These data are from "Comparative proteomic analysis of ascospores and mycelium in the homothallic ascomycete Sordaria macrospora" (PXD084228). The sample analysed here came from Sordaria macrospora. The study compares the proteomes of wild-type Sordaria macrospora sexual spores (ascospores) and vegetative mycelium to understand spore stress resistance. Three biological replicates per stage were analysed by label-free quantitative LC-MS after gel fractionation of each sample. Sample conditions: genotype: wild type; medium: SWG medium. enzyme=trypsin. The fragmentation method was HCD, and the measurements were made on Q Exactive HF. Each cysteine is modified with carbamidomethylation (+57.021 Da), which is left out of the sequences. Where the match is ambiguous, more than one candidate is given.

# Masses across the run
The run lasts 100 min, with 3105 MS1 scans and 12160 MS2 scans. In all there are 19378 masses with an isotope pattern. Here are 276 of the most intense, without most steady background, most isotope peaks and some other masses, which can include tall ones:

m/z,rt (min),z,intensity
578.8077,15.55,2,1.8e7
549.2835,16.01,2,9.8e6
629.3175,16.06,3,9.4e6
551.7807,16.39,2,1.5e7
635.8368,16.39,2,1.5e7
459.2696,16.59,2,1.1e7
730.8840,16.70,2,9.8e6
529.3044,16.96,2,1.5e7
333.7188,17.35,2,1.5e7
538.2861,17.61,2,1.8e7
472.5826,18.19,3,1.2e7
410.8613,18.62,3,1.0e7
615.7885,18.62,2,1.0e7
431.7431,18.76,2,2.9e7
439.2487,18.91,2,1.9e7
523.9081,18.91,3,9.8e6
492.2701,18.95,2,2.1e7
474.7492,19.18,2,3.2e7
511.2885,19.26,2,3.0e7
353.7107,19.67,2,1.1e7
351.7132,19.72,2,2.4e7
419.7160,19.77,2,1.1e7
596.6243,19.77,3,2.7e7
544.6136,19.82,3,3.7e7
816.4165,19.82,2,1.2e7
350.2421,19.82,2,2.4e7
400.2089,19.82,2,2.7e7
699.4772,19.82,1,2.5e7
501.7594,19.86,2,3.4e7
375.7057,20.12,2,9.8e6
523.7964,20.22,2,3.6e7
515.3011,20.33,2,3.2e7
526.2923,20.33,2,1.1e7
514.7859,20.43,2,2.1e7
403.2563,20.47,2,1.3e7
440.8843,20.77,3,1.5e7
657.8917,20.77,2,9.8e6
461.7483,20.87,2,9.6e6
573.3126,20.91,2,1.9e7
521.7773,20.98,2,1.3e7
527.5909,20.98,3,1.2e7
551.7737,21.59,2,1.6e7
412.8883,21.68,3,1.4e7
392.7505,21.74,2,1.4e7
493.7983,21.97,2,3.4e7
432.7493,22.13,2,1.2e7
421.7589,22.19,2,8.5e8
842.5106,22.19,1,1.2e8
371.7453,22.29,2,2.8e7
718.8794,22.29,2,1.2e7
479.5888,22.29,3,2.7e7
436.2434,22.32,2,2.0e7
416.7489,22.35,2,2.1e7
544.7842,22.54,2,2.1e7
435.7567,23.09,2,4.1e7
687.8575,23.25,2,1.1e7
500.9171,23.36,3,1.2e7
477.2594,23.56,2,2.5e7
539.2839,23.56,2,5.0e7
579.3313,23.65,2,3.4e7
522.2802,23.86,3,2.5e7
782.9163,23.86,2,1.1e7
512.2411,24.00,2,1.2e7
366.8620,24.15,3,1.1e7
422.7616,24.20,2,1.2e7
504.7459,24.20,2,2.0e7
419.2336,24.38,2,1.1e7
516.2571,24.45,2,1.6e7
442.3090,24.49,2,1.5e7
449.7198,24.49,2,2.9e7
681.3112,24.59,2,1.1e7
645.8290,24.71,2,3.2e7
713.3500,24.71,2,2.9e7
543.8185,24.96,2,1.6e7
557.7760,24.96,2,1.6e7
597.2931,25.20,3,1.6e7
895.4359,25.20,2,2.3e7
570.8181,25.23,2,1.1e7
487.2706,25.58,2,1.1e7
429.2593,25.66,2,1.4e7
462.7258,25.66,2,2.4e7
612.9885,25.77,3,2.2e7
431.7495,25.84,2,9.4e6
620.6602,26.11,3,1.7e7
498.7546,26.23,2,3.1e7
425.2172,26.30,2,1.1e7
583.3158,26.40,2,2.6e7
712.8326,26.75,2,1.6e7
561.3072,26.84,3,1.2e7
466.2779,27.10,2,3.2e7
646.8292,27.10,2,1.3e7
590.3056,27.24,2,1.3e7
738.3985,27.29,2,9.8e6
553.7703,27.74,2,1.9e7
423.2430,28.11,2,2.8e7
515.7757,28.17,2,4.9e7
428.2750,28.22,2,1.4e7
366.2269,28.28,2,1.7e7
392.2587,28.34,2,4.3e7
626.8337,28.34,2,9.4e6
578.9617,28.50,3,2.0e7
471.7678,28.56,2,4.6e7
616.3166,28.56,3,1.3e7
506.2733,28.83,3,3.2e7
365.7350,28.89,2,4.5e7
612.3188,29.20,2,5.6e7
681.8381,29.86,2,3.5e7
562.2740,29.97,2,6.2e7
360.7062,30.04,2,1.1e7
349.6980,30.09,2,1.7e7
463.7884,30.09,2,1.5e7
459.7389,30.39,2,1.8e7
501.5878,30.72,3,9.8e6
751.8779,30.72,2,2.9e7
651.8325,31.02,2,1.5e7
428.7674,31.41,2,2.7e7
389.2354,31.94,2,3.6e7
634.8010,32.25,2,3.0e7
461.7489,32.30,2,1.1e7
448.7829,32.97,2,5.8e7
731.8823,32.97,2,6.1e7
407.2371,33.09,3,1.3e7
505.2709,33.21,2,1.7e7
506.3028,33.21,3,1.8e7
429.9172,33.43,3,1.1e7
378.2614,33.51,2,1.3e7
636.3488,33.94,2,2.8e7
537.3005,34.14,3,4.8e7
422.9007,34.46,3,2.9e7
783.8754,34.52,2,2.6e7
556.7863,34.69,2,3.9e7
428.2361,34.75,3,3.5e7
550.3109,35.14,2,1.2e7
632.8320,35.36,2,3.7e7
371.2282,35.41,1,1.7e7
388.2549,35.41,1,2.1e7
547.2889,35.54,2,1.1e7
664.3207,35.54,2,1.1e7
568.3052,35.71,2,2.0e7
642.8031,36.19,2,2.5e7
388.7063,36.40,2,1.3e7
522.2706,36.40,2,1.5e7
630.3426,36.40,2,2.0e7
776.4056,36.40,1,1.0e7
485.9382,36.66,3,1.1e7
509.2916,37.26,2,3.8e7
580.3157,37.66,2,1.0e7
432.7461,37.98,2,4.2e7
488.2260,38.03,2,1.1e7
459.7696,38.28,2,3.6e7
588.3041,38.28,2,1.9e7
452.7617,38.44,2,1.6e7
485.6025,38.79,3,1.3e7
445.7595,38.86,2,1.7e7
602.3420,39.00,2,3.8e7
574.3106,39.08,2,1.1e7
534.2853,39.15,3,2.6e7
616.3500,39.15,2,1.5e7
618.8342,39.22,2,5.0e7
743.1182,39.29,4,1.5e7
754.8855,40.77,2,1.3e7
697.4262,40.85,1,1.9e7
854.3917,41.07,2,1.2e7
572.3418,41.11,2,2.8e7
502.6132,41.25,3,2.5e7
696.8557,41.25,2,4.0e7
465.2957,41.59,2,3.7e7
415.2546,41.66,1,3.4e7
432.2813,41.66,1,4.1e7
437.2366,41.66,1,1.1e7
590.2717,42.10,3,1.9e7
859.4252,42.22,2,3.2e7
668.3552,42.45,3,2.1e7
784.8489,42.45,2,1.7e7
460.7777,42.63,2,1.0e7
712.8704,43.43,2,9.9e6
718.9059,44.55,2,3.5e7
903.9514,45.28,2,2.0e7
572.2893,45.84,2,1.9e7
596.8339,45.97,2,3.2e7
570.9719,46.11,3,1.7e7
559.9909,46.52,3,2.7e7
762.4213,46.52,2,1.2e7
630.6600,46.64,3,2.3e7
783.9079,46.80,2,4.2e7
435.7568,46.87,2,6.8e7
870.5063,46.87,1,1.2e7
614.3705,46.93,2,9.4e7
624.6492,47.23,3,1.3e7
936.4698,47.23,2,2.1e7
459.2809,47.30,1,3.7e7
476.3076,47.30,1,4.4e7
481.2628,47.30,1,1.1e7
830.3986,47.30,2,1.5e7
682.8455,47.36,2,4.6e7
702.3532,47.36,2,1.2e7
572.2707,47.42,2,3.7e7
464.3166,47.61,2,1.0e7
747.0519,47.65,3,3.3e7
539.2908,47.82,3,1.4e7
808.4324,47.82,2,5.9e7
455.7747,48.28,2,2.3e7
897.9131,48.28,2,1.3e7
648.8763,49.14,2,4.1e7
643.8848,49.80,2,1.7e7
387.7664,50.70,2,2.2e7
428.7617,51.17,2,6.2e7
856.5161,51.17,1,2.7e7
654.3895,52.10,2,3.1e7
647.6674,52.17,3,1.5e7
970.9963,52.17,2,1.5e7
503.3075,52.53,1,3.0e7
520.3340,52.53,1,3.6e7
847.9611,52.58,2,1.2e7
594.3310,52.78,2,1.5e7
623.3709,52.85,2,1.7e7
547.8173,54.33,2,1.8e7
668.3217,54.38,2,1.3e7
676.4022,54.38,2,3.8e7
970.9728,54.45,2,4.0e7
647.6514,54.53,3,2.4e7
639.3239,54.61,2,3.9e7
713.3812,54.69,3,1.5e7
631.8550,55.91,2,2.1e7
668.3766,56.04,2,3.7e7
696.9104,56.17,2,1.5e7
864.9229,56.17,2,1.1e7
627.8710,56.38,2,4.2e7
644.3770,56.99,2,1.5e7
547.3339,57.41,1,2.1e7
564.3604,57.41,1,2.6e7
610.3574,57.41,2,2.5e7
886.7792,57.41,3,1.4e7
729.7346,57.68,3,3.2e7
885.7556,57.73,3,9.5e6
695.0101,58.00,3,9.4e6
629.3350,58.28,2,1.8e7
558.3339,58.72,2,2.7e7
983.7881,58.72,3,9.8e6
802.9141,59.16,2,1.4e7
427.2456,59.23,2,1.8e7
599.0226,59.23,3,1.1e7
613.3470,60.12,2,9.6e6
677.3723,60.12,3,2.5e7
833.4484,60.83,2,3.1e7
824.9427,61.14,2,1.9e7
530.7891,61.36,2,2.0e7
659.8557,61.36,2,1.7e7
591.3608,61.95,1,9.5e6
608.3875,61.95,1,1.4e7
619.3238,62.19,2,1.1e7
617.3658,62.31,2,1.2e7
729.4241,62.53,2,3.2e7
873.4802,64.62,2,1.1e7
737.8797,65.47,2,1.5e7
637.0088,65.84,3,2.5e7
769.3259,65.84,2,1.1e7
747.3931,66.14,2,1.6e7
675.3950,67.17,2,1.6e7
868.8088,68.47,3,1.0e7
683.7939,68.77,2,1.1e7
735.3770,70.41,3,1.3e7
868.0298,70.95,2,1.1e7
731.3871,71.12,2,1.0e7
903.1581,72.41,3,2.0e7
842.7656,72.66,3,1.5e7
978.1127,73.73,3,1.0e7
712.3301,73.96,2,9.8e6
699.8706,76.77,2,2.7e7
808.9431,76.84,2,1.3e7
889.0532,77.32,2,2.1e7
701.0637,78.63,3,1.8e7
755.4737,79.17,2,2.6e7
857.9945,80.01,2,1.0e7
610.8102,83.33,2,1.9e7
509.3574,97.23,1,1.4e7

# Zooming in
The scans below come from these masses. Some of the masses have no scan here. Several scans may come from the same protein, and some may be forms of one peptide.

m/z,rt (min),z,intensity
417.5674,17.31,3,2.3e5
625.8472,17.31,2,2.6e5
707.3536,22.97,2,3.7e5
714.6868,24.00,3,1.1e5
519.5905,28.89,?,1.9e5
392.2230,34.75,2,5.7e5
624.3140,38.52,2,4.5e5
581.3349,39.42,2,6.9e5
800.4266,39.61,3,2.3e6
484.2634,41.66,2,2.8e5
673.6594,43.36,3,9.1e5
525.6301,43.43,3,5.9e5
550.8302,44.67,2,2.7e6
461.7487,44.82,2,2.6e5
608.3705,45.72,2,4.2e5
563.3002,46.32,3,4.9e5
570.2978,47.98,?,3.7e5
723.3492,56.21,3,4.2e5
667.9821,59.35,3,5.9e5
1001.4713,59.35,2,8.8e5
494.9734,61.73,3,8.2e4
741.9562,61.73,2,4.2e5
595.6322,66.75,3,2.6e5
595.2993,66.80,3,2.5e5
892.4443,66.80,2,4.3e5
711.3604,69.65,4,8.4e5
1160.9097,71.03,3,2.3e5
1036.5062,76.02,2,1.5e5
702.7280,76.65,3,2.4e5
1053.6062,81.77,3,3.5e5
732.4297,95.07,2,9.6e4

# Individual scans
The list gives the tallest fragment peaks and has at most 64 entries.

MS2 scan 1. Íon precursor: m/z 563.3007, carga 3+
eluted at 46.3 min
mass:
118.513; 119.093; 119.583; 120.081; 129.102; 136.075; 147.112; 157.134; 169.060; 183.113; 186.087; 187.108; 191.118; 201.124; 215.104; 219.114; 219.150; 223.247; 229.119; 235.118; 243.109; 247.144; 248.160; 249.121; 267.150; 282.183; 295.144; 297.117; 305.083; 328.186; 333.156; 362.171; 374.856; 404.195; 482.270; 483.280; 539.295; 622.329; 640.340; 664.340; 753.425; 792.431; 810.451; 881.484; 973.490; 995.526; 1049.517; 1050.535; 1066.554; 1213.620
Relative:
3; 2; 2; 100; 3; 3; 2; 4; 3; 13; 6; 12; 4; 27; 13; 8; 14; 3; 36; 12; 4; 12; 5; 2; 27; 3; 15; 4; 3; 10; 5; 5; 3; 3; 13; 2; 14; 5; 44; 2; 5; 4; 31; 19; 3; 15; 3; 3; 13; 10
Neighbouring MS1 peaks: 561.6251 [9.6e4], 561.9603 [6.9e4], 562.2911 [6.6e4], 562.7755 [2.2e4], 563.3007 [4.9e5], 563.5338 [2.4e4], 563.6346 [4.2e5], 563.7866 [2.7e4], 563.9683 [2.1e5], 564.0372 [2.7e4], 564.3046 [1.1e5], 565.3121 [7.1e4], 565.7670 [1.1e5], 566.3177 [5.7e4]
Sequences that fit:
  LDVFFANAGITGPHTK, firm
From: Uncharacterized protein (SMACR_04100, A0A8S8ZIG9)
Assigned peaks: Imm-F = 120.081 | y6 = 640.340 | b2 = 229.119 | y8 = 810.451 | a2 = 201.124 | internal-FF-CO = 267.150 | y9 = 881.484 | y10 = 995.526 | internal-FF = 295.144 | internal-VF-CO = 219.150 | y5 = 539.295 | y11 = 1066.554 | internal-DV = 215.104 | y4 = 482.270 | internal-VF = 247.144 | internal-PH = 235.118 | internal-DV-CO = 187.108 | y12 = 1213.620 | b3 = 328.186 | internal-FA = 219.114 | internal-AN = 186.087 | internal-DVF = 362.171 | b5 = 622.329 | y2 = 248.160 | internal-FAN = 333.156 | y7 = 753.425 | internal-NAG = 243.109 | internal-FA-CO = 191.118 | y8-H2O = 792.431 | y1-H2O = 129.102 | internal-FANA = 404.195 | y1 = 147.112

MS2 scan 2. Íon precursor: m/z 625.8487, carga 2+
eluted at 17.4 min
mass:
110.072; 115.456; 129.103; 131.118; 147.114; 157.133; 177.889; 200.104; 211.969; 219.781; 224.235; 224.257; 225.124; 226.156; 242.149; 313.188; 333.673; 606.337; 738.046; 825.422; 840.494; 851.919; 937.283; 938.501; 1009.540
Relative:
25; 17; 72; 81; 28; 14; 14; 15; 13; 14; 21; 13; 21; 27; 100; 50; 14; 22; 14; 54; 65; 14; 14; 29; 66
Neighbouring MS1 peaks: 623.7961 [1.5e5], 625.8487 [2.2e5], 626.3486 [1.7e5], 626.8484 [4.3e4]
Sequences that fit:
  IQAIGNHLAADK, good
From: Uncharacterized protein (SMACR_04100, A0A8S8ZIG9)
Assigned peaks: b2 = 242.149 | y1-H2O = 129.103 | y10 = 1009.540 | y8 = 825.422 | b3 = 313.188 | y9 = 938.501 | y1 = 147.114 | Imm-H = 110.072 | b2-NH3 = 225.124 | internal-QA = 200.104

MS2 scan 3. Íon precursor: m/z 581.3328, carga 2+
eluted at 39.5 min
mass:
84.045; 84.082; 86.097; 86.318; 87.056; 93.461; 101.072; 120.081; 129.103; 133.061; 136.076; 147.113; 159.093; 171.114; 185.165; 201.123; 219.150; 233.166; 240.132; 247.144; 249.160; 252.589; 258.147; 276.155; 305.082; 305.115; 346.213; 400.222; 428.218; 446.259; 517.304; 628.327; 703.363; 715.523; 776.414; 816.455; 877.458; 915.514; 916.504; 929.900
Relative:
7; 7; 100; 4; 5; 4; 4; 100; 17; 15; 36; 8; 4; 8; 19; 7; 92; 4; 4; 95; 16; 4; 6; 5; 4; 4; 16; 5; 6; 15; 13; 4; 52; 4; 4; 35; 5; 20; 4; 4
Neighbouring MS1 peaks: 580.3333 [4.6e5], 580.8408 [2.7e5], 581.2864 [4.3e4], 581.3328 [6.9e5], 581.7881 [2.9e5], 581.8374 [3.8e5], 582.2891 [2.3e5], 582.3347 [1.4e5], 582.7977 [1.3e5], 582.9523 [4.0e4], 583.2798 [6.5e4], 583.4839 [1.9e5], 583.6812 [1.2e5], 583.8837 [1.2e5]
Sequences that fit:
  VFVIGEAGIEK, firm
From: 4-nitrophenylphosphatase (SMACR_08108, A0A8S8Z9H0)
Assigned peaks: Imm-L/I = 86.097 | Imm-F = 120.081 | b2 = 247.144 | a2 = 219.150 | y7 = 703.363 | y8 = 816.455 | y9 = 915.514 | y1-H2O = 129.103 | b3 = 346.213 | y4 = 446.259 | y5 = 517.304 | y1 = 147.113 | internal-IG = 171.114 | Imm-E-H2O = 84.045 | Imm-K-NH3 = 84.082 | y2-H2O = 258.147 | y2 = 276.155 | y6-H2O = 628.327

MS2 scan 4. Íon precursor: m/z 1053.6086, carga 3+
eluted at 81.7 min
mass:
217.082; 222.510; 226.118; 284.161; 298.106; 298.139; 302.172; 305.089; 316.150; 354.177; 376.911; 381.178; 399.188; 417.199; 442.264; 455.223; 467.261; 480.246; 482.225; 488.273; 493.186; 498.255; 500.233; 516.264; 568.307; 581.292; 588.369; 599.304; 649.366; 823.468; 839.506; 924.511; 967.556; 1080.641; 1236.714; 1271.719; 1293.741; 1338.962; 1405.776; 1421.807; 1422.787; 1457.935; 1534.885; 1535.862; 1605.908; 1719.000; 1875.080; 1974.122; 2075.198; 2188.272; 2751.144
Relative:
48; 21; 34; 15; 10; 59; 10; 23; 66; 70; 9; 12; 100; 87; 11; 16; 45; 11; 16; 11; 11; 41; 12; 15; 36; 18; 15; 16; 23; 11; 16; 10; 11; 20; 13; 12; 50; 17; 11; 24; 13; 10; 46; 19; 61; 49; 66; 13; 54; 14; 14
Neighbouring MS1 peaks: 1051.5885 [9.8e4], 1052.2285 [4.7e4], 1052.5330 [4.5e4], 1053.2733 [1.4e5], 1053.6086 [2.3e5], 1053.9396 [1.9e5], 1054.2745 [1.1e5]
Sequences that fit:
  TVDTVTPQQITVGVLALQGGVIEHISLLQK as its M+1 isotope, fair
  TVDTVTPQ[Deamidated]QITVGVLALQGGVIEHISLLQK, speculative
  TVDTVTPQQ[Deamidated]ITVGVLALQGGVIEHISLLQK, speculative
The 1 Da shift has two readings: isotope or deamidation.
From: glutaminase (SMACR_04670, A0A8S8ZTD2)
Assigned peaks under the best match: b4-H2O = 399.188 | b4 = 417.199 | internal-PQQ = 354.177 | b3 = 316.150 | y18 = 1875.080 | y15 = 1605.908 | b3-H2O = 298.139 | y20 = 2075.198 | y12 = 1293.741 | y16 = 1719.000 | internal-DT = 217.082 | y14 = 1534.885 | internal-PQQI = 467.261 | b5-H2O = 498.255 | internal-PQQIT = 568.307 | internal-PQ = 226.118 | y13 = 1421.807 | y9 = 1080.641 | b15-NH3 = 1535.862 | b6-H2O = 599.304 | internal-TPQQ = 455.223 | b5 = 516.264 | y5 = 588.369 | y21 = 2188.272 | y11 = 1236.714 | y8 = 967.556 | internal-QITV = 442.264

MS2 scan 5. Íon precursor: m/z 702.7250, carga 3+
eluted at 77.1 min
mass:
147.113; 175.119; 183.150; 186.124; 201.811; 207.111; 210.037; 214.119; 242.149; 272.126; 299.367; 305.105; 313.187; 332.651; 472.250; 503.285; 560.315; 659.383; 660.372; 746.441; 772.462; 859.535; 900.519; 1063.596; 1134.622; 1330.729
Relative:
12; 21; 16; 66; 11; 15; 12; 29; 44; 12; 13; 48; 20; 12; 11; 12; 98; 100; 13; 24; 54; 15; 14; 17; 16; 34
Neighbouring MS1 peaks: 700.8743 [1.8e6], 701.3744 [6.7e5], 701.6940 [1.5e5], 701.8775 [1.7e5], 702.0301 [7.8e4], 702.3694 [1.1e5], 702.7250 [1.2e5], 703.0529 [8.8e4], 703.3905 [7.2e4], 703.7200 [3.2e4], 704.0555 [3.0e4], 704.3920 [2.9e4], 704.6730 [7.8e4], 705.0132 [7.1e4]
Sequences that fit:
  AAVVSMAQTIAYQLVGTNIR, good
From: Uncharacterized protein (SMACR_04100, A0A8S8ZIG9)
Assigned peaks: y6 = 659.383 | y5 = 560.315 | y7 = 772.462 | b3 = 242.149 | y12-H2O = 1330.729 | y1 = 175.119 | y9 = 1063.596 | y10 = 1134.622 | y8 = 900.519 | y4 = 503.285

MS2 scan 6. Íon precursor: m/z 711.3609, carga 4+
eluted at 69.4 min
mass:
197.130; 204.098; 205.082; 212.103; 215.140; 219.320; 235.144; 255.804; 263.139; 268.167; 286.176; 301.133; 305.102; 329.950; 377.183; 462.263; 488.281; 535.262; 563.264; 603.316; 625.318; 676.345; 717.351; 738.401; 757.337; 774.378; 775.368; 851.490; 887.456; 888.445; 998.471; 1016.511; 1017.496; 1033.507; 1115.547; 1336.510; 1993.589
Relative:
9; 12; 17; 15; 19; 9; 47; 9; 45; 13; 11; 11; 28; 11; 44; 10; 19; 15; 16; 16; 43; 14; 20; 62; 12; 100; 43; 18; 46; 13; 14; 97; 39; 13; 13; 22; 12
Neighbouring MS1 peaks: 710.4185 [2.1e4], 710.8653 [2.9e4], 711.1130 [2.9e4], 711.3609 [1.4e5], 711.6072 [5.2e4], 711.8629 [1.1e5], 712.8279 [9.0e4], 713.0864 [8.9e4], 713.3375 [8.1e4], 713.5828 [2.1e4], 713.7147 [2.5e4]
Sequences that fit:
  APVVEEIITSGSGTAENAVELGNDEIAR as its M+1 isotope, good
  APVVEEIITSGSGTAEN[Deamidated]AVELGNDEIAR, speculative
The 1 Da shift has two readings: isotope or deamidation.
From: glutaminase (SMACR_04670, A0A8S8ZTD2)
Assigned peaks under the best match: y7 = 774.378 | y9 = 1016.511 | b7 = 738.401 | y8 = 887.456 | b6 = 625.318 | y6 = 717.351 | y4 = 488.281 | internal-IT = 215.140 | b8 = 851.490 | y5 = 603.316 | y9-H2O = 998.471 | b3 = 268.167 | y7-NH3 = 757.337 | internal-PV = 197.130

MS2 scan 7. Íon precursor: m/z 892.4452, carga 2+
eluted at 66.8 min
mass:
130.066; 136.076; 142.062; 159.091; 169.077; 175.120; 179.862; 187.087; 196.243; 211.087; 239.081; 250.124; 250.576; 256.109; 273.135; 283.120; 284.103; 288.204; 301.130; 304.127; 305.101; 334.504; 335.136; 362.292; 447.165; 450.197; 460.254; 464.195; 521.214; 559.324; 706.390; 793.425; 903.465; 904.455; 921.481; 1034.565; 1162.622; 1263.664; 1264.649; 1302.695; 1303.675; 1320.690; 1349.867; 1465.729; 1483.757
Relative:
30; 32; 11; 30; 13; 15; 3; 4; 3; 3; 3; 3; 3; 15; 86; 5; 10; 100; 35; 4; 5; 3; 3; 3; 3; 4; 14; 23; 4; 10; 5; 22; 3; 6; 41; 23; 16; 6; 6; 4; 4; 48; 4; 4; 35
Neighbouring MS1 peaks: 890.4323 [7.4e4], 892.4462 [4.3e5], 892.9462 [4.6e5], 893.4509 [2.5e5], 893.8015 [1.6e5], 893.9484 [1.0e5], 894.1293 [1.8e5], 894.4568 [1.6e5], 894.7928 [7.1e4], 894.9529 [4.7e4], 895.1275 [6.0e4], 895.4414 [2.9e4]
Sequences that fit:
  NWYGTQIQSFVGDLR, firm
From: glutaminase (SMACR_04670, A0A8S8ZTD2)
Assigned peaks: y2 = 288.204 | a2 = 273.135 | y12 = 1320.690 | y8 = 921.481 | y13 = 1483.757 | b2 = 301.130 | Imm-Y = 136.076 | Imm-W = 159.091 | y9 = 1034.565 | b3 = 464.195 | y7 = 793.425 | y10 = 1162.622 | y1 = 175.120 | y4 = 460.254 | y5 = 559.324 | b2-NH3 = 284.103 | y11 = 1263.664 | y8-NH3 = 904.455 | b2-H2O = 283.120 | y6 = 706.390 | internal-YGTQ = 450.197 | y13-H2O = 1465.729 | b4 = 521.214 | y12-NH3 = 1303.675 | y12-H2O = 1302.695 | b3-NH3 = 447.165 | y8-H2O = 903.465

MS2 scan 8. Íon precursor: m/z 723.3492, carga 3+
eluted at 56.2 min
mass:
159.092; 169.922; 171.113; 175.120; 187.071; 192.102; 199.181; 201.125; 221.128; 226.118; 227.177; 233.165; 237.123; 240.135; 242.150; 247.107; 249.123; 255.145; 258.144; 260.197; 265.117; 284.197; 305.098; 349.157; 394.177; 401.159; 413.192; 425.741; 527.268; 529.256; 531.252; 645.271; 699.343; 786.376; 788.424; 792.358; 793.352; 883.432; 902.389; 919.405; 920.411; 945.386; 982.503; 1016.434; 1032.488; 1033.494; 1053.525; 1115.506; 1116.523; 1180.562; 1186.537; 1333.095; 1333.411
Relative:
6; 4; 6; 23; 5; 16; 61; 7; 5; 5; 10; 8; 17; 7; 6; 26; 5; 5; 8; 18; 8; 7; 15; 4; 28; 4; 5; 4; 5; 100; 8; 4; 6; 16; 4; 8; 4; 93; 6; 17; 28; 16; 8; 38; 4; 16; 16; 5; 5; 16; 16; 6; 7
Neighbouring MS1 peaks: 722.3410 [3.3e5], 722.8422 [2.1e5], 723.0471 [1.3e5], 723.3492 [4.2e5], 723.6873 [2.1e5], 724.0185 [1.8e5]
Sequences that fit:
  KEDWEAADAVAVPSFYVDR, firm
From: 4-nitrophenylphosphatase (SMACR_08108, A0A8S8Z9H0)
Assigned peaks: y7 = 883.432 | b9 = 1016.434 | y1 = 175.120 | y6 = 786.376 | b8 = 945.386 | b11 = 1186.537 | y9 = 1053.525 | y8 = 982.503 | b2 = 258.144 | b2-H2O = 240.135 | internal-AVA = 242.150 | y5 = 699.343 | Imm-W = 159.092 | b10 = 1115.506 | y9++ = 527.268

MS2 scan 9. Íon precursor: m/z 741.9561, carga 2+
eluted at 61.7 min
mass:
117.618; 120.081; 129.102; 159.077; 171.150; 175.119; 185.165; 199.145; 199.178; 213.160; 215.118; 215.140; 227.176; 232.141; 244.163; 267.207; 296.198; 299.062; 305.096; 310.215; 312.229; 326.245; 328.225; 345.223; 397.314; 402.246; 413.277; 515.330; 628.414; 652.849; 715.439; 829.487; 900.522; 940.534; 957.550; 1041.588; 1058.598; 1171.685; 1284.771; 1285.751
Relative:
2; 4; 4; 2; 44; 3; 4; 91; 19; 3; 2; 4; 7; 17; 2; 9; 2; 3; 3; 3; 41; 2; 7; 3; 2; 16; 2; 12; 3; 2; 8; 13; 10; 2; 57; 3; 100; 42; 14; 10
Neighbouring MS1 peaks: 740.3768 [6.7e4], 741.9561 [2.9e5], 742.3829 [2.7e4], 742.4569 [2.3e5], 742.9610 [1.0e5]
Sequences that fit:
  VVIITGANSILGIGR, firm
From: Uncharacterized protein (SMACR_04100, A0A8S8ZIG9)
Assigned peaks: y11 = 1058.598 | b2 = 199.145 | y10 = 957.550 | a2 = 171.150 | y12 = 1171.685 | b3 = 312.229 | y2 = 232.141 | y4 = 402.246 | y13 = 1284.771 | y8 = 829.487 | y5 = 515.330 | y9 = 900.522 | internal-IIT = 328.225 | internal-II = 227.176 | internal-VI-CO = 185.165 | internal-IT = 215.140 | internal-VI = 213.160 | y6 = 628.414 | y1 = 175.119 | y3 = 345.223 | internal-IIT-H2O = 310.215 | internal-TG = 159.077 | internal-VII = 326.245

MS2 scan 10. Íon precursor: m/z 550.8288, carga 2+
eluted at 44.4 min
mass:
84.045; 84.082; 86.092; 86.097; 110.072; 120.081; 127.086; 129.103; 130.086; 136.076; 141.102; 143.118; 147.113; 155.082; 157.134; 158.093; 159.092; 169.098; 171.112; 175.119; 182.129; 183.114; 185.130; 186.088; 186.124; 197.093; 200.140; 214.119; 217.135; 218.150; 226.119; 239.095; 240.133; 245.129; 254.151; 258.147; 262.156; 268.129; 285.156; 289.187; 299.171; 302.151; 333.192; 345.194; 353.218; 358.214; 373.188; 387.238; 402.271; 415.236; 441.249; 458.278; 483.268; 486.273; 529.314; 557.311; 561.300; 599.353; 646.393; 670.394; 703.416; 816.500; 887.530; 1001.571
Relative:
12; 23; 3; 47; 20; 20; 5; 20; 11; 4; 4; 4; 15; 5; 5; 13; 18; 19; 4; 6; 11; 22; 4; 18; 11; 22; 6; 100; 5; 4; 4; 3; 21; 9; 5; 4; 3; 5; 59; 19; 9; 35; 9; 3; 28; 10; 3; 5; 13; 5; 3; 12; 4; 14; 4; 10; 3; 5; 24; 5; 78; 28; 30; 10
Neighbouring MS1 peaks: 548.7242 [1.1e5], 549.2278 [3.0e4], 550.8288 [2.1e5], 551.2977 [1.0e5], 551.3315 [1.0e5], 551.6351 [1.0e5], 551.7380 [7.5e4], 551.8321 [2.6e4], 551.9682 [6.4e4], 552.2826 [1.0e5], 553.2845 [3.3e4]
Sequences that fit:
  VNALGPFLAAK, firm
From: Uncharacterized protein (SMACR_04100, A0A8S8ZIG9)
Assigned peaks: b2 = 214.119 | y7 = 703.416 | b3 = 285.156 | Imm-L/I = 86.097 | internal-GPF = 302.151 | y9 = 887.530 | y8 = 816.500 | y6 = 646.393 | Imm-K-NH3 = 84.082 | b2-NH3 = 197.093 | y1-H2O = 129.103 | Imm-F = 120.081 | y3 = 289.187 | internal-NA = 186.088 | y1 = 147.113 | y4 = 402.271 | internal-NA-CO = 158.093 | y1-NH3 = 130.086 | a2 = 186.124 | internal-PFL = 358.214 | y10 = 1001.571 | internal-NAL = 299.171 | internal-PF = 245.129 | y2-H2O = 200.140 | internal-PF-CO = 217.135 | internal-GP-CO = 127.086 | internal-LGPF = 415.236 | internal-AL-CO = 157.134 | internal-GP = 155.082 | b3-NH3 = 268.129 | internal-AL = 185.130 | y2 = 218.150 | internal-LG = 171.112 | internal-LG-CO = 143.118

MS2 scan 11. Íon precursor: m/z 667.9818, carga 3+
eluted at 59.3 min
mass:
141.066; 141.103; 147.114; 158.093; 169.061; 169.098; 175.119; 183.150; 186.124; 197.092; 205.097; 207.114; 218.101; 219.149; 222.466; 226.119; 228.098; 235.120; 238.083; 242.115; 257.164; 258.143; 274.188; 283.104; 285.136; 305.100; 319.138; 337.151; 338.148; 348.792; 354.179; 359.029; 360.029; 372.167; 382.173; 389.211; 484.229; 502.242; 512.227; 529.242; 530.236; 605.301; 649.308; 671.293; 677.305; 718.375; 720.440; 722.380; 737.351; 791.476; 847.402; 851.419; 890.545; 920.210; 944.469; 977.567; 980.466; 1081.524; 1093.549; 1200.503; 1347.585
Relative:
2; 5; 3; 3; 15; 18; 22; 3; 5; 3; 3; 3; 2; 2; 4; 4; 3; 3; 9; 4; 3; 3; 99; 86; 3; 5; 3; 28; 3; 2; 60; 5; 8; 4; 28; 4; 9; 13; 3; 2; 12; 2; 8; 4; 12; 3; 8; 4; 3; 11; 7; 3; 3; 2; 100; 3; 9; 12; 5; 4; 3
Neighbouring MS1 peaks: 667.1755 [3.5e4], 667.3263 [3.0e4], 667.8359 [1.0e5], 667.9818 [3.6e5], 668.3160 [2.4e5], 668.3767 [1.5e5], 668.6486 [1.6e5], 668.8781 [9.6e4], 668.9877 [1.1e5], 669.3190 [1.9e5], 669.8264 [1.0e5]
Sequences that fit:
  [Gln->pyro-Glu]-QGNVFGTSFHPELTDDVR, firm
From: glutaminase (SMACR_04670, A0A8S8ZTD2)
Assigned peaks: y8 = 944.469 | y2 = 274.188 | b3 = 283.104 | a4 = 354.179 | b4 = 382.173 | y1 = 175.119 | b2 = 169.061 | y9 = 1081.524 | y11-H2O++ = 649.308 | y3 = 389.211 | internal-PELTDD = 671.293 | internal-SFH = 372.167 | y15-H2O++ = 851.419 | internal-FG = 205.097 | internal-FH = 285.136 | y2-NH3 = 257.164 | y6 = 718.375 | y13++ = 737.351 | y1-NH3 = 158.093 | internal-HP = 235.120 | b5 = 529.242 | a2 = 141.066

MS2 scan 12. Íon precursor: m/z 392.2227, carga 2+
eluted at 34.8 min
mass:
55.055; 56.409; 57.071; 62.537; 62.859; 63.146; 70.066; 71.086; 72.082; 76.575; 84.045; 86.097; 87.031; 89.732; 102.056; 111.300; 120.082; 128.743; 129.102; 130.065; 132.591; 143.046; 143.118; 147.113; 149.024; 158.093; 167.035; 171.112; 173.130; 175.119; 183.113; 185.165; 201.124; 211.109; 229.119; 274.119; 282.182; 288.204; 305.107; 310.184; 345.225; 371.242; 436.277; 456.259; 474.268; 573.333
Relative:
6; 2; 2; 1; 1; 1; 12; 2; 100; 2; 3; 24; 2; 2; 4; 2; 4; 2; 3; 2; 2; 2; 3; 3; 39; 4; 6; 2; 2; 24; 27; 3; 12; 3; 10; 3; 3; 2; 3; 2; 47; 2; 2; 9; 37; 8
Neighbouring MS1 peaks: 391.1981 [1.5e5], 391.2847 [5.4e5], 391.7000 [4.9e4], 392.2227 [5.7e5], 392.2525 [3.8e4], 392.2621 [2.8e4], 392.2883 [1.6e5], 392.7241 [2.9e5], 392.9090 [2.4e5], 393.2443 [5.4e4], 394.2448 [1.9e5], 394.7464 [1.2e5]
Sequences that fit:
  [Gln->pyro-Glu]-QVVEGLR, firm
From: glutaminase (SMACR_04670, A0A8S8ZTD2)
Assigned peaks: Imm-V = 72.082 | y3 = 345.225 | y4 = 474.268 | a2 = 183.113 | y1 = 175.119 | Imm-L/I = 86.097 | internal-VE-CO = 201.124 | internal-VE = 229.119 | y4-H2O = 456.259 | y5 = 573.333 | y1-NH3 = 158.093 | Imm-E = 102.056 | b2 = 211.109 | a3 = 282.182 | a1 = 84.045 | internal-GL-CO = 143.118 | y2 = 288.204 | internal-GL = 171.112

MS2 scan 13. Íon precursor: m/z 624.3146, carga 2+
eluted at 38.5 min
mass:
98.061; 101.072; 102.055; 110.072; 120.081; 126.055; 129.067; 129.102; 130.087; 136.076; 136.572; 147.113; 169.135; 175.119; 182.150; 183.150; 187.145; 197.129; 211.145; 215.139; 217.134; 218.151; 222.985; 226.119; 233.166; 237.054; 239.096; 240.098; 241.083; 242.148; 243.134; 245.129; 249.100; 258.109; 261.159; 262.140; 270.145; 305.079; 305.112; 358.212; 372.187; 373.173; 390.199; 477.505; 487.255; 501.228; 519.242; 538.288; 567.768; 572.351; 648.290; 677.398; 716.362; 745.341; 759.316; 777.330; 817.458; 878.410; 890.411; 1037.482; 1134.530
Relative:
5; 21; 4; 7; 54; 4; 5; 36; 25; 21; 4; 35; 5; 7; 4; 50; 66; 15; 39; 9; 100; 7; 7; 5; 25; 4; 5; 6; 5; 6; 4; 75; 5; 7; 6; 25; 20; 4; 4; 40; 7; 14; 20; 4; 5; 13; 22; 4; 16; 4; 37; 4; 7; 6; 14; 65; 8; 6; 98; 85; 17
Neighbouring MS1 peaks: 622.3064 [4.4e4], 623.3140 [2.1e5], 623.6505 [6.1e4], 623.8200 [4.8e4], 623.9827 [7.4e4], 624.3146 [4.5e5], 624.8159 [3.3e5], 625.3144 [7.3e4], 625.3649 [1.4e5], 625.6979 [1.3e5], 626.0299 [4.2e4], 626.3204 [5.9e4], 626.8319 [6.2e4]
Sequences that fit:
  LPFLEEEQDK, firm
From: glutaminase (SMACR_04670, A0A8S8ZTD2)
Assigned peaks: internal-PF-CO = 217.134 | y7 = 890.411 | y8 = 1037.482 | internal-PF = 245.129 | y6 = 777.330 | Imm-F = 120.081 | a2 = 183.150 | b3 = 358.212 | b2 = 211.145 | y5 = 648.290 | y1-H2O = 129.102 | y1 = 147.113 | y1-NH3 = 130.087 | internal-FL-CO = 233.166 | y2 = 262.140 | y4 = 519.242 | Imm-Q = 101.072 | y3 = 390.199 | y9 = 1134.530 | y9++ = 567.768 | y3-NH3 = 373.173 | y6-H2O = 759.316 | y4-H2O = 501.228 | internal-LE-CO = 215.139 | y3-H2O = 372.187 | internal-EQ = 258.109 | internal-EQ-H2O = 240.098 | internal-PFLEEE = 745.341 | internal-FL = 261.159 | internal-PFLE = 487.255 | internal-LE = 243.134 | Imm-E = 102.055

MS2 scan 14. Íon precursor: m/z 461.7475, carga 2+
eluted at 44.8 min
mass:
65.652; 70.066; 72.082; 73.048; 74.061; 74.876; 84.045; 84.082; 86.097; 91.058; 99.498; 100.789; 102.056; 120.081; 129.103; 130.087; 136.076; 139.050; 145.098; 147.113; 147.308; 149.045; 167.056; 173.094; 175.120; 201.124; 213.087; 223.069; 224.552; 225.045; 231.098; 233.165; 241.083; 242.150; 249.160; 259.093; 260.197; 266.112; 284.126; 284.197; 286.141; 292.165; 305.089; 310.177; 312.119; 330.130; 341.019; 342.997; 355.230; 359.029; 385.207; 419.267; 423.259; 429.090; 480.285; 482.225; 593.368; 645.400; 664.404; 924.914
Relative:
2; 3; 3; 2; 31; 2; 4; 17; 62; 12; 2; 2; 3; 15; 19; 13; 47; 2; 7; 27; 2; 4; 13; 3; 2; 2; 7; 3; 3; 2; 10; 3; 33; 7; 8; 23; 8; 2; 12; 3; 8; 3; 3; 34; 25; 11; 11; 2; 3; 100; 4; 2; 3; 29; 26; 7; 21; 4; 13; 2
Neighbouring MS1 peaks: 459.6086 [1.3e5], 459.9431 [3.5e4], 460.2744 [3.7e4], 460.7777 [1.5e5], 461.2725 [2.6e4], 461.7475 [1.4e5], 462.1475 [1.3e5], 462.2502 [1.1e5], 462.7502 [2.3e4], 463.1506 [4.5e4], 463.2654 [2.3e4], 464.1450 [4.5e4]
Sequences that fit: none found

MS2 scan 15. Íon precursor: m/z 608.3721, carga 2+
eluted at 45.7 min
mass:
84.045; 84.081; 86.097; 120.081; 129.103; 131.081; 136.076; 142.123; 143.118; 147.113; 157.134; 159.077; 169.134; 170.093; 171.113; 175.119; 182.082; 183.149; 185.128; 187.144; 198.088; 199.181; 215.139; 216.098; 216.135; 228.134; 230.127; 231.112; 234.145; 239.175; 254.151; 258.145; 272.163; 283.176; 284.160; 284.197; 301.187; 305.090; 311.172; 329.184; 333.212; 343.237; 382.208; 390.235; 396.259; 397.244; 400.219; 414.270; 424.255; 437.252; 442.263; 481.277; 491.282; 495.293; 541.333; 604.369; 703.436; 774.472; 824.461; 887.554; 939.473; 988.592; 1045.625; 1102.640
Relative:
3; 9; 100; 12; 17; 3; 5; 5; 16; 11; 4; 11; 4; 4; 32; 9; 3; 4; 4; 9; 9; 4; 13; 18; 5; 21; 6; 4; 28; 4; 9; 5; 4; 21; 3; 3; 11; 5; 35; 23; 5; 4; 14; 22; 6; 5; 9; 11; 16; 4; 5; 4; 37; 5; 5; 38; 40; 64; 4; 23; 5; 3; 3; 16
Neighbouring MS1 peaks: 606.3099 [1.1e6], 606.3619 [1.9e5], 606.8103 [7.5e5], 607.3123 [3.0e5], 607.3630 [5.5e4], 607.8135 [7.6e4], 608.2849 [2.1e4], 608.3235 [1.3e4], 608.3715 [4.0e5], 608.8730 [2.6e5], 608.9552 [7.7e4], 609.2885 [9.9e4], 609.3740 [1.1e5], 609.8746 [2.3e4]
Sequences that fit:
  LGGTLAVLTGVSK, firm
From: 4-nitrophenylphosphatase (SMACR_08108, A0A8S8Z9H0)
Assigned peaks: Imm-L/I = 86.097 | y8 = 774.472 | y7 = 703.436 | y6 = 604.369 | y5 = 491.282 | b4-H2O = 311.172 | b2 = 171.113 | y2 = 234.145 | y9 = 887.554 | b4 = 329.184 | y4 = 390.235 | b3 = 228.134 | internal-GGT = 216.098 | y1-H2O = 129.103 | a2 = 143.118 | y12 = 1102.640 | b5-H2O = 424.255 | internal-TL = 215.139 | a4 = 301.187 | a5 = 414.270 | internal-GT = 159.077 | y1 = 147.113 | internal-TL-CO = 187.144 | internal-GTL-H2O = 254.151 | Imm-K-NH3 = 84.081 | internal-GGT-H2O = 198.088 | b5 = 442.263 | y2-H2O = 216.135 | internal-TGV = 258.145 | y3 = 333.212 | b6-H2O = 495.293 | internal-LA-CO = 157.134 | internal-GTL = 272.163 | internal-LA = 185.128 | internal-GT-CO = 131.081 | y11 = 1045.625 | y10 = 988.592 | internal-LAV = 284.197

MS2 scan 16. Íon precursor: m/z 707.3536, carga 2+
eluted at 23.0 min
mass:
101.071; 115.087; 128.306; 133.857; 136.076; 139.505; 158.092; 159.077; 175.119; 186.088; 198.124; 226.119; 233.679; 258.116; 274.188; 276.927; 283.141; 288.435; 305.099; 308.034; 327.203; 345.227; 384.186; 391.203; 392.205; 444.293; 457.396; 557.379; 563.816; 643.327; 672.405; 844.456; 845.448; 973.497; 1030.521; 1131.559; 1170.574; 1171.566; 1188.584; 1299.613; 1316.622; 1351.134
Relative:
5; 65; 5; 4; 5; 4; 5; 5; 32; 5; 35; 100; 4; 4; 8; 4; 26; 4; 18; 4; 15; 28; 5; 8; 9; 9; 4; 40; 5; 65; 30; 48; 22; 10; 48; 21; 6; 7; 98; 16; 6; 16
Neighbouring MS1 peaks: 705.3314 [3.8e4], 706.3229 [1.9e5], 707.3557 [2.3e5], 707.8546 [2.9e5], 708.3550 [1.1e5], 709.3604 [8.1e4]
Sequences that fit:
  PQGTGEGDDIVAVR, firm
From: glutaminase (SMACR_04670, A0A8S8ZTD2)
Assigned peaks: b2 = 226.119 | y12 = 1188.584 | y8 = 844.456 | y10 = 1030.521 | y5 = 557.379 | a2 = 198.124 | y1 = 175.119 | y6 = 672.405 | y3 = 345.227 | b3 = 283.141 | y11 = 1131.559 | y13-NH3 = 1299.613 | y9 = 973.497 | y4 = 444.293 | y2 = 274.188 | y12-NH3 = 1171.566 | y12-H2O = 1170.574 | internal-GT = 159.077 | internal-QG = 186.088 | Imm-Q = 101.071 | y1-NH3 = 158.092 | b4 = 384.186

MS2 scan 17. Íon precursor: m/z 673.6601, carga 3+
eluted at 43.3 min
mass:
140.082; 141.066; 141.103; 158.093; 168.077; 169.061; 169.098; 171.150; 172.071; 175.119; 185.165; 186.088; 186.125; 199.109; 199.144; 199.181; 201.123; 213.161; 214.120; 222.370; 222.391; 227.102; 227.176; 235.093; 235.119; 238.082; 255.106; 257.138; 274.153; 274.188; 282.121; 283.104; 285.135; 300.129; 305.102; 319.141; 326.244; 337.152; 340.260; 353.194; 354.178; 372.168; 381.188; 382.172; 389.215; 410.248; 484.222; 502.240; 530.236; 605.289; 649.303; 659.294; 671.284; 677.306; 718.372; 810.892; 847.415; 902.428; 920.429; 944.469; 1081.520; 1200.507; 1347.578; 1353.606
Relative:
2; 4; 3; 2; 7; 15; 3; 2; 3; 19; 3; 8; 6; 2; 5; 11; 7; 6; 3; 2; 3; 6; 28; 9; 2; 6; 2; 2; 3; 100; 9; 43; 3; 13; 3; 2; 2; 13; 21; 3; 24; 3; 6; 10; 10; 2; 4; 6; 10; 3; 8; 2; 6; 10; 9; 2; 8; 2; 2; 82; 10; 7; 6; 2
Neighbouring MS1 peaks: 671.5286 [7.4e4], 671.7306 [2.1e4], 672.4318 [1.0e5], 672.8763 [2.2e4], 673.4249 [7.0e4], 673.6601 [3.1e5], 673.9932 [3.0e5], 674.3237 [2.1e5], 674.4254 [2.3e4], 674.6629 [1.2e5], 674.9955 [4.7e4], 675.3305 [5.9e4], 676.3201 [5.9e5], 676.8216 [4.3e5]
Relative to scan 11, this peptide measures about 17.03 Da heavier. The peaks in common include that scan's y1, y2, y3, y6, y8 and y9.
Sequences that fit:
  QGNVFGTSFHPELTDDVR, firm
From: glutaminase (SMACR_04670, A0A8S8ZTD2)
Assigned peaks: y2 = 274.188 | y8 = 944.469 | b3-NH3 = 283.104 | y1 = 175.119 | b2-NH3 = 169.061 | b3 = 300.129 | y9 = 1081.520 | b4-NH3 = 382.172 | y3 = 389.215 | y6 = 718.372 | b3-H2O = 282.121 | y7 = 847.415 | b2 = 186.088 | b2-H2O = 168.077 | b4-H2O = 381.188 | internal-PE = 227.102 | internal-PELTDD = 671.284 | internal-NV-CO = 186.125 | y5 = 605.289 | internal-GN = 172.071 | internal-SFH = 372.168 | internal-NV = 214.120 | internal-FH = 285.135 | internal-HP = 235.119 | a2 = 158.093 | internal-PE-CO = 199.109 | b9-H2O = 920.429 | internal-FH-CO = 257.138 | y14++ = 810.892

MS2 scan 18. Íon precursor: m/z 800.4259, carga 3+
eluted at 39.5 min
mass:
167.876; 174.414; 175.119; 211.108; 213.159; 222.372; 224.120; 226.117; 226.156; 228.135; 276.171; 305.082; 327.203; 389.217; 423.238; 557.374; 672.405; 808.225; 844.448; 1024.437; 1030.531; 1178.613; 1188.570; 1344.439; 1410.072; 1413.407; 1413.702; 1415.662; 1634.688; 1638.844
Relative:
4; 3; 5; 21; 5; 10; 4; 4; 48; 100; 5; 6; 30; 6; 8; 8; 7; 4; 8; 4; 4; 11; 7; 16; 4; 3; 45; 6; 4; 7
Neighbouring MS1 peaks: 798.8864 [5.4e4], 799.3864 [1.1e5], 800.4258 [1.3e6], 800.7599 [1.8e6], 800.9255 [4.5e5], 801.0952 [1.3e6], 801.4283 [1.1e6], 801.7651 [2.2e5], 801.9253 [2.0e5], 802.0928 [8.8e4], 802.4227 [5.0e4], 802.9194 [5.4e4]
Relative to scan 16, this peptide measures about 985.56 Da heavier. Shared peaks include scan 16's y1, y5, y6, y8, y10 and y12.
Sequences that fit:
  VQVLGTYPKPQGTGEGDDIVAVR, good
From: glutaminase (SMACR_04670, A0A8S8ZTD2)
Assigned peaks: b2 = 228.135 | internal-PK = 226.156 | y14 = 1413.702 | b3 = 327.203 | b2-NH3 = 211.108 | y5 = 557.374 | y8 = 844.448 | y12 = 1188.570 | y16 = 1638.844 | y6 = 672.405 | internal-YPK = 389.217 | internal-VL = 213.159 | y1 = 175.119 | internal-PQ = 226.117 | y10 = 1030.531

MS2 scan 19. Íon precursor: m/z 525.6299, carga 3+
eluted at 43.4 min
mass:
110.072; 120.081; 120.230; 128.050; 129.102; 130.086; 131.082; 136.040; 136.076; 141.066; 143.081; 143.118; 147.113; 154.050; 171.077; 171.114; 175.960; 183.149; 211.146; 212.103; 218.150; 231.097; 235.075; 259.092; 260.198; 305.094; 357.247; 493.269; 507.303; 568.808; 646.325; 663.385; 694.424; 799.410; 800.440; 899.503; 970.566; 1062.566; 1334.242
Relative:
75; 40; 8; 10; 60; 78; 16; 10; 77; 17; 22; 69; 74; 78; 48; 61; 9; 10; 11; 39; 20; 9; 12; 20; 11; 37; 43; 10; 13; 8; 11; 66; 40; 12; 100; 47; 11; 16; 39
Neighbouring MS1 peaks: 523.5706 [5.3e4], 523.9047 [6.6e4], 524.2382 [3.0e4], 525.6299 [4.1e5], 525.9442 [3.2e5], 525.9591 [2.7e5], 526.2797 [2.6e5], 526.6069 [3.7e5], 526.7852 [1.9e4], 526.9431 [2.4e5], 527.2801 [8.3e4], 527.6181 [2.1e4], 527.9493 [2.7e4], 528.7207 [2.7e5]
Sequences that fit:
  LGLGTAYVHGLQFAK, firm
From: Dolichol-phosphate mannosyltransferase subunit 1 (SMACR_08577, A0A8S8ZQR8)
Assigned peaks: y7 = 800.440 | y1-NH3 = 130.086 | Imm-Y = 136.076 | Imm-H = 110.072 | y1 = 147.113 | a2 = 143.118 | y6 = 663.385 | b2 = 171.114 | y1-H2O = 129.102 | y8 = 899.503 | Imm-F = 120.081 | y2 = 218.150 | y9 = 1062.566 | y4 = 493.269

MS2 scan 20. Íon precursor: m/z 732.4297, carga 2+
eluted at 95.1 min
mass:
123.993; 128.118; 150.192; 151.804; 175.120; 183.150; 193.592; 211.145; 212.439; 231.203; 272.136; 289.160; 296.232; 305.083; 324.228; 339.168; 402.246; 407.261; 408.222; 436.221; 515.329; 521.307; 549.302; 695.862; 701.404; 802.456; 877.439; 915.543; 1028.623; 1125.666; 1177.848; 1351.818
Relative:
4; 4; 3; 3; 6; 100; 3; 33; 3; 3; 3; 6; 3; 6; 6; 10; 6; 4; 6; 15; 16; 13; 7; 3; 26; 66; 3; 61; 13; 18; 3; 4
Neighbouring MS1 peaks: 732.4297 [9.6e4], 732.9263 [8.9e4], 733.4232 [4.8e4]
Sequences that fit:
  [Gln->pyro-Glu]-QNLPIITWLLNR, good
From: Dolichol-phosphate mannosyltransferase subunit 1 (SMACR_08577, A0A8S8ZQR8)
Assigned peaks: internal-LP-CO = 183.150 | y6 = 802.456 | y7 = 915.543 | internal-LP = 211.145 | y5 = 701.404 | y9 = 1125.666 | y4 = 515.329 | b4 = 436.221 | a5 = 521.307 | y8 = 1028.623 | b3 = 339.168 | b5 = 549.302 | y3 = 402.246 | internal-LPI = 324.228 | y2 = 289.160 | y1 = 175.120 | a4 = 408.222 | y2-NH3 = 272.136

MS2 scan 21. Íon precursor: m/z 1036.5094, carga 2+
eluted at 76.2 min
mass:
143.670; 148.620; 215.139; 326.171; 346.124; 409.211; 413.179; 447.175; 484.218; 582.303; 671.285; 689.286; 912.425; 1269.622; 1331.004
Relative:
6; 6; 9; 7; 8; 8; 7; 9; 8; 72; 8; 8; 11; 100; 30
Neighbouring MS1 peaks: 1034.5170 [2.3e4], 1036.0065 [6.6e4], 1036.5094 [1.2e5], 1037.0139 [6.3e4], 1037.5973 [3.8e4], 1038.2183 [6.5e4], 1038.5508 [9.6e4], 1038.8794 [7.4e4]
Sequences that fit:
  ELTTEDIPFIGGTDPYFR as its M+1 isotope, tentative
From: 4-nitrophenylphosphatase (SMACR_08108, A0A8S8Z9H0), if the peptide is right
Assigned peaks: y11 = 1269.622 | y4 = 582.303 | y8 = 912.425 | a2 = 215.139 | internal-TTED = 447.175 | internal-TED = 346.124 | b6-H2O = 671.285 | b6 = 689.286 | b3-H2O = 326.171

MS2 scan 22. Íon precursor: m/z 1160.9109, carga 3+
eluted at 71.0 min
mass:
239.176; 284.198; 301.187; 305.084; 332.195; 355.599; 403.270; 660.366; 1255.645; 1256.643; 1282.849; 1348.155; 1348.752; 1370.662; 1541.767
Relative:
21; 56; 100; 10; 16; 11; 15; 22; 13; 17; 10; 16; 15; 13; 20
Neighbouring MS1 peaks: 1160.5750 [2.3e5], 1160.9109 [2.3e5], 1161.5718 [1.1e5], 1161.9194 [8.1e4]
Sequences that fit:
  VALFLGSDESSYVNAQAWAVDGGLSSGHPYVPGK as its M+2 isotope, tentative
From: Uncharacterized protein (SMACR_04100, A0A8S8ZIG9), if the peptide is right
Assigned peaks: y3 = 301.187 | b3 = 284.198 | y6 = 660.366 | y13 13C = 1256.643 | internal-ALF = 332.195 | y13 = 1255.645 | y14 = 1370.662

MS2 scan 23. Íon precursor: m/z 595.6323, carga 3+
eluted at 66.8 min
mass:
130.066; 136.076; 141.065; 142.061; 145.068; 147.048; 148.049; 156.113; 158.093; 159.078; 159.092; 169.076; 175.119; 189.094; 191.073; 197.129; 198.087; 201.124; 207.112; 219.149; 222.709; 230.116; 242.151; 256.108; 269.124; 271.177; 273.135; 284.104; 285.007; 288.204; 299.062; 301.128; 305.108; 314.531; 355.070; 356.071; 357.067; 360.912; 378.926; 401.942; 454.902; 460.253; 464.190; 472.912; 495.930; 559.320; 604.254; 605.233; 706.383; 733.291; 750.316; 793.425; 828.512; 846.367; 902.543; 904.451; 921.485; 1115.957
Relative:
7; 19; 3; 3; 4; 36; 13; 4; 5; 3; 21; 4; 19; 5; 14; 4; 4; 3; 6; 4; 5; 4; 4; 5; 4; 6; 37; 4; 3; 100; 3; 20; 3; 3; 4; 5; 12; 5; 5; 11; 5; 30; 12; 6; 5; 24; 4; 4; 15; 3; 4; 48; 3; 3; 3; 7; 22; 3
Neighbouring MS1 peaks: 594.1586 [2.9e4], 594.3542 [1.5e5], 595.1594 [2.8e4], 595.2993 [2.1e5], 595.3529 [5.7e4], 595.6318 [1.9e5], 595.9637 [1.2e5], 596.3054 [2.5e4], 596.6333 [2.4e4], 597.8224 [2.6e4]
Sequences that fit:
  NWYGTQIQSFVGDLR as its M+1 isotope, firm
From: glutaminase (SMACR_04670, A0A8S8ZTD2)
Assigned peaks: y2 = 288.204 | y7 = 793.425 | a2 = 273.135 | y4 = 460.253 | y5 = 559.320 | y8 = 921.485 | Imm-W = 159.092 | b2 = 301.128 | Imm-Y = 136.076 | y1 = 175.119 | y6 = 706.383 | b3 = 464.190 | y8-NH3 = 904.451 | y2-NH3 = 271.177 | y1-NH3 = 158.093 | b6 = 750.316 | b2-NH3 = 284.104 | b5-H2O = 604.254 | b5-NH3 = 605.233 | internal-QI = 242.151 | internal-GT-H2O = 141.065 | internal-GT = 159.078 | b6-NH3 = 733.291 | b7-NH3 = 846.367

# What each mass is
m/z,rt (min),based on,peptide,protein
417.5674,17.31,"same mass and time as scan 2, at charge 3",IQAIGNHLAADK,Uncharacterized protein (A0A8S8ZIG9)
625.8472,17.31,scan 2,IQAIGNHLAADK,Uncharacterized protein (A0A8S8ZIG9)
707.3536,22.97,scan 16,PQGTGEGDDIVAVR,glutaminase (A0A8S8ZTD2)
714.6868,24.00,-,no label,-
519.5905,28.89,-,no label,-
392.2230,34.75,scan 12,[Gln->pyro-Glu]-QVVEGLR,glutaminase (A0A8S8ZTD2)
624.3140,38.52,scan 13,LPFLEEEQDK,glutaminase (A0A8S8ZTD2)
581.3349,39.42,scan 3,VFVIGEAGIEK,4-nitrophenylphosphatase (A0A8S8Z9H0)
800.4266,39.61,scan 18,VQVLGTYPKPQGTGEGDDIVAVR,glutaminase (A0A8S8ZTD2)
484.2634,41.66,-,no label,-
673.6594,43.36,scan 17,QGNVFGTSFHPELTDDVR,glutaminase (A0A8S8ZTD2)
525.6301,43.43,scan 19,LGLGTAYVHGLQFAK,Dolichol-phosphate mannosyltransferase subunit 1 (A0A8S8ZQR8)
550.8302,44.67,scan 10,VNALGPFLAAK,Uncharacterized protein (A0A8S8ZIG9)
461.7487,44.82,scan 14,no label,-
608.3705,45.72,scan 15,LGGTLAVLTGVSK,4-nitrophenylphosphatase (A0A8S8Z9H0)
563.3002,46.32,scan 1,LDVFFANAGITGPHTK,Uncharacterized protein (A0A8S8ZIG9)
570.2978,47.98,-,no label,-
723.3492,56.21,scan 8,KEDWEAADAVAVPSFYVDR,4-nitrophenylphosphatase (A0A8S8Z9H0)
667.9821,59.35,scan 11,[Gln->pyro-Glu]-QGNVFGTSFHPELTDDVR,glutaminase (A0A8S8ZTD2)
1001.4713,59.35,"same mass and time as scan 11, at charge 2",[Gln->pyro-Glu]-QGNVFGTSFHPELTDDVR,glutaminase (A0A8S8ZTD2)
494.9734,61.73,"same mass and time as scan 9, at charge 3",VVIITGANSILGIGR,Uncharacterized protein (A0A8S8ZIG9)
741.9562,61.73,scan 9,VVIITGANSILGIGR,Uncharacterized protein (A0A8S8ZIG9)
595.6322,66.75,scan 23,NWYGTQIQSFVGDLR as its M+1 isotope,glutaminase (A0A8S8ZTD2)
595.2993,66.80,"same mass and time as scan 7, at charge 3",NWYGTQIQSFVGDLR,glutaminase (A0A8S8ZTD2)
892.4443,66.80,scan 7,NWYGTQIQSFVGDLR,glutaminase (A0A8S8ZTD2)
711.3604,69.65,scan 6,APVVEEIITSGSGTAENAVELGNDEIAR as its M+1 isotope,glutaminase (A0A8S8ZTD2)
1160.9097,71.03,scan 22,VALFLGSDESSYVNAQAWAVDGGLSSGHPYVPGK as its M+2 isotope (uncertain),"Uncharacterized protein (A0A8S8ZIG9), if the peptide is right"
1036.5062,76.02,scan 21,ELTTEDIPFIGGTDPYFR as its M+1 isotope (uncertain),"4-nitrophenylphosphatase (A0A8S8Z9H0), if the peptide is right"
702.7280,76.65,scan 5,AAVVSMAQTIAYQLVGTNIR,Uncharacterized protein (A0A8S8ZIG9)
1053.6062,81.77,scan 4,TVDTVTPQQITVGVLALQGGVIEHISLLQK as its M+1 isotope (uncertain),glutaminase (A0A8S8ZTD2)
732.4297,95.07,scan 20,[Gln->pyro-Glu]-QNLPIITWLLNR,Dolichol-phosphate mannosyltransferase subunit 1 (A0A8S8ZQR8)

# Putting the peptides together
- Scans 1, 2, 5, 9 and 10: 5 peptides of Uncharacterized protein (SMACR_04100, A0A8S8ZIG9). These scans cover residues 9-20, 42-56, 123-138, 153-163 and 206-225 of its 308 residues. Scan 22 may belong here too.
- Scans 3, 8 and 15: 3 peptides of 4-nitrophenylphosphatase (SMACR_08108, A0A8S8Z9H0). These scans cover residues 110-120 and 266-297 of its 306 residues. Scan 21 may belong here too.
- Scans 4, 6, 7, 11, 12, 13, 16, 17, 18 and 23: 8 peptides of glutaminase (SMACR_04670, A0A8S8ZTD2). These scans cover residues 2-31, 158-182, 192-219, 229-269 and 277-283 of its 293 residues.
- Scans 19 and 20: 2 peptides of Dolichol-phosphate mannosyltransferase subunit 1 (SMACR_08577, A0A8S8ZQR8). These scans cover residues 23-34 and 80-94 of its 244 residues.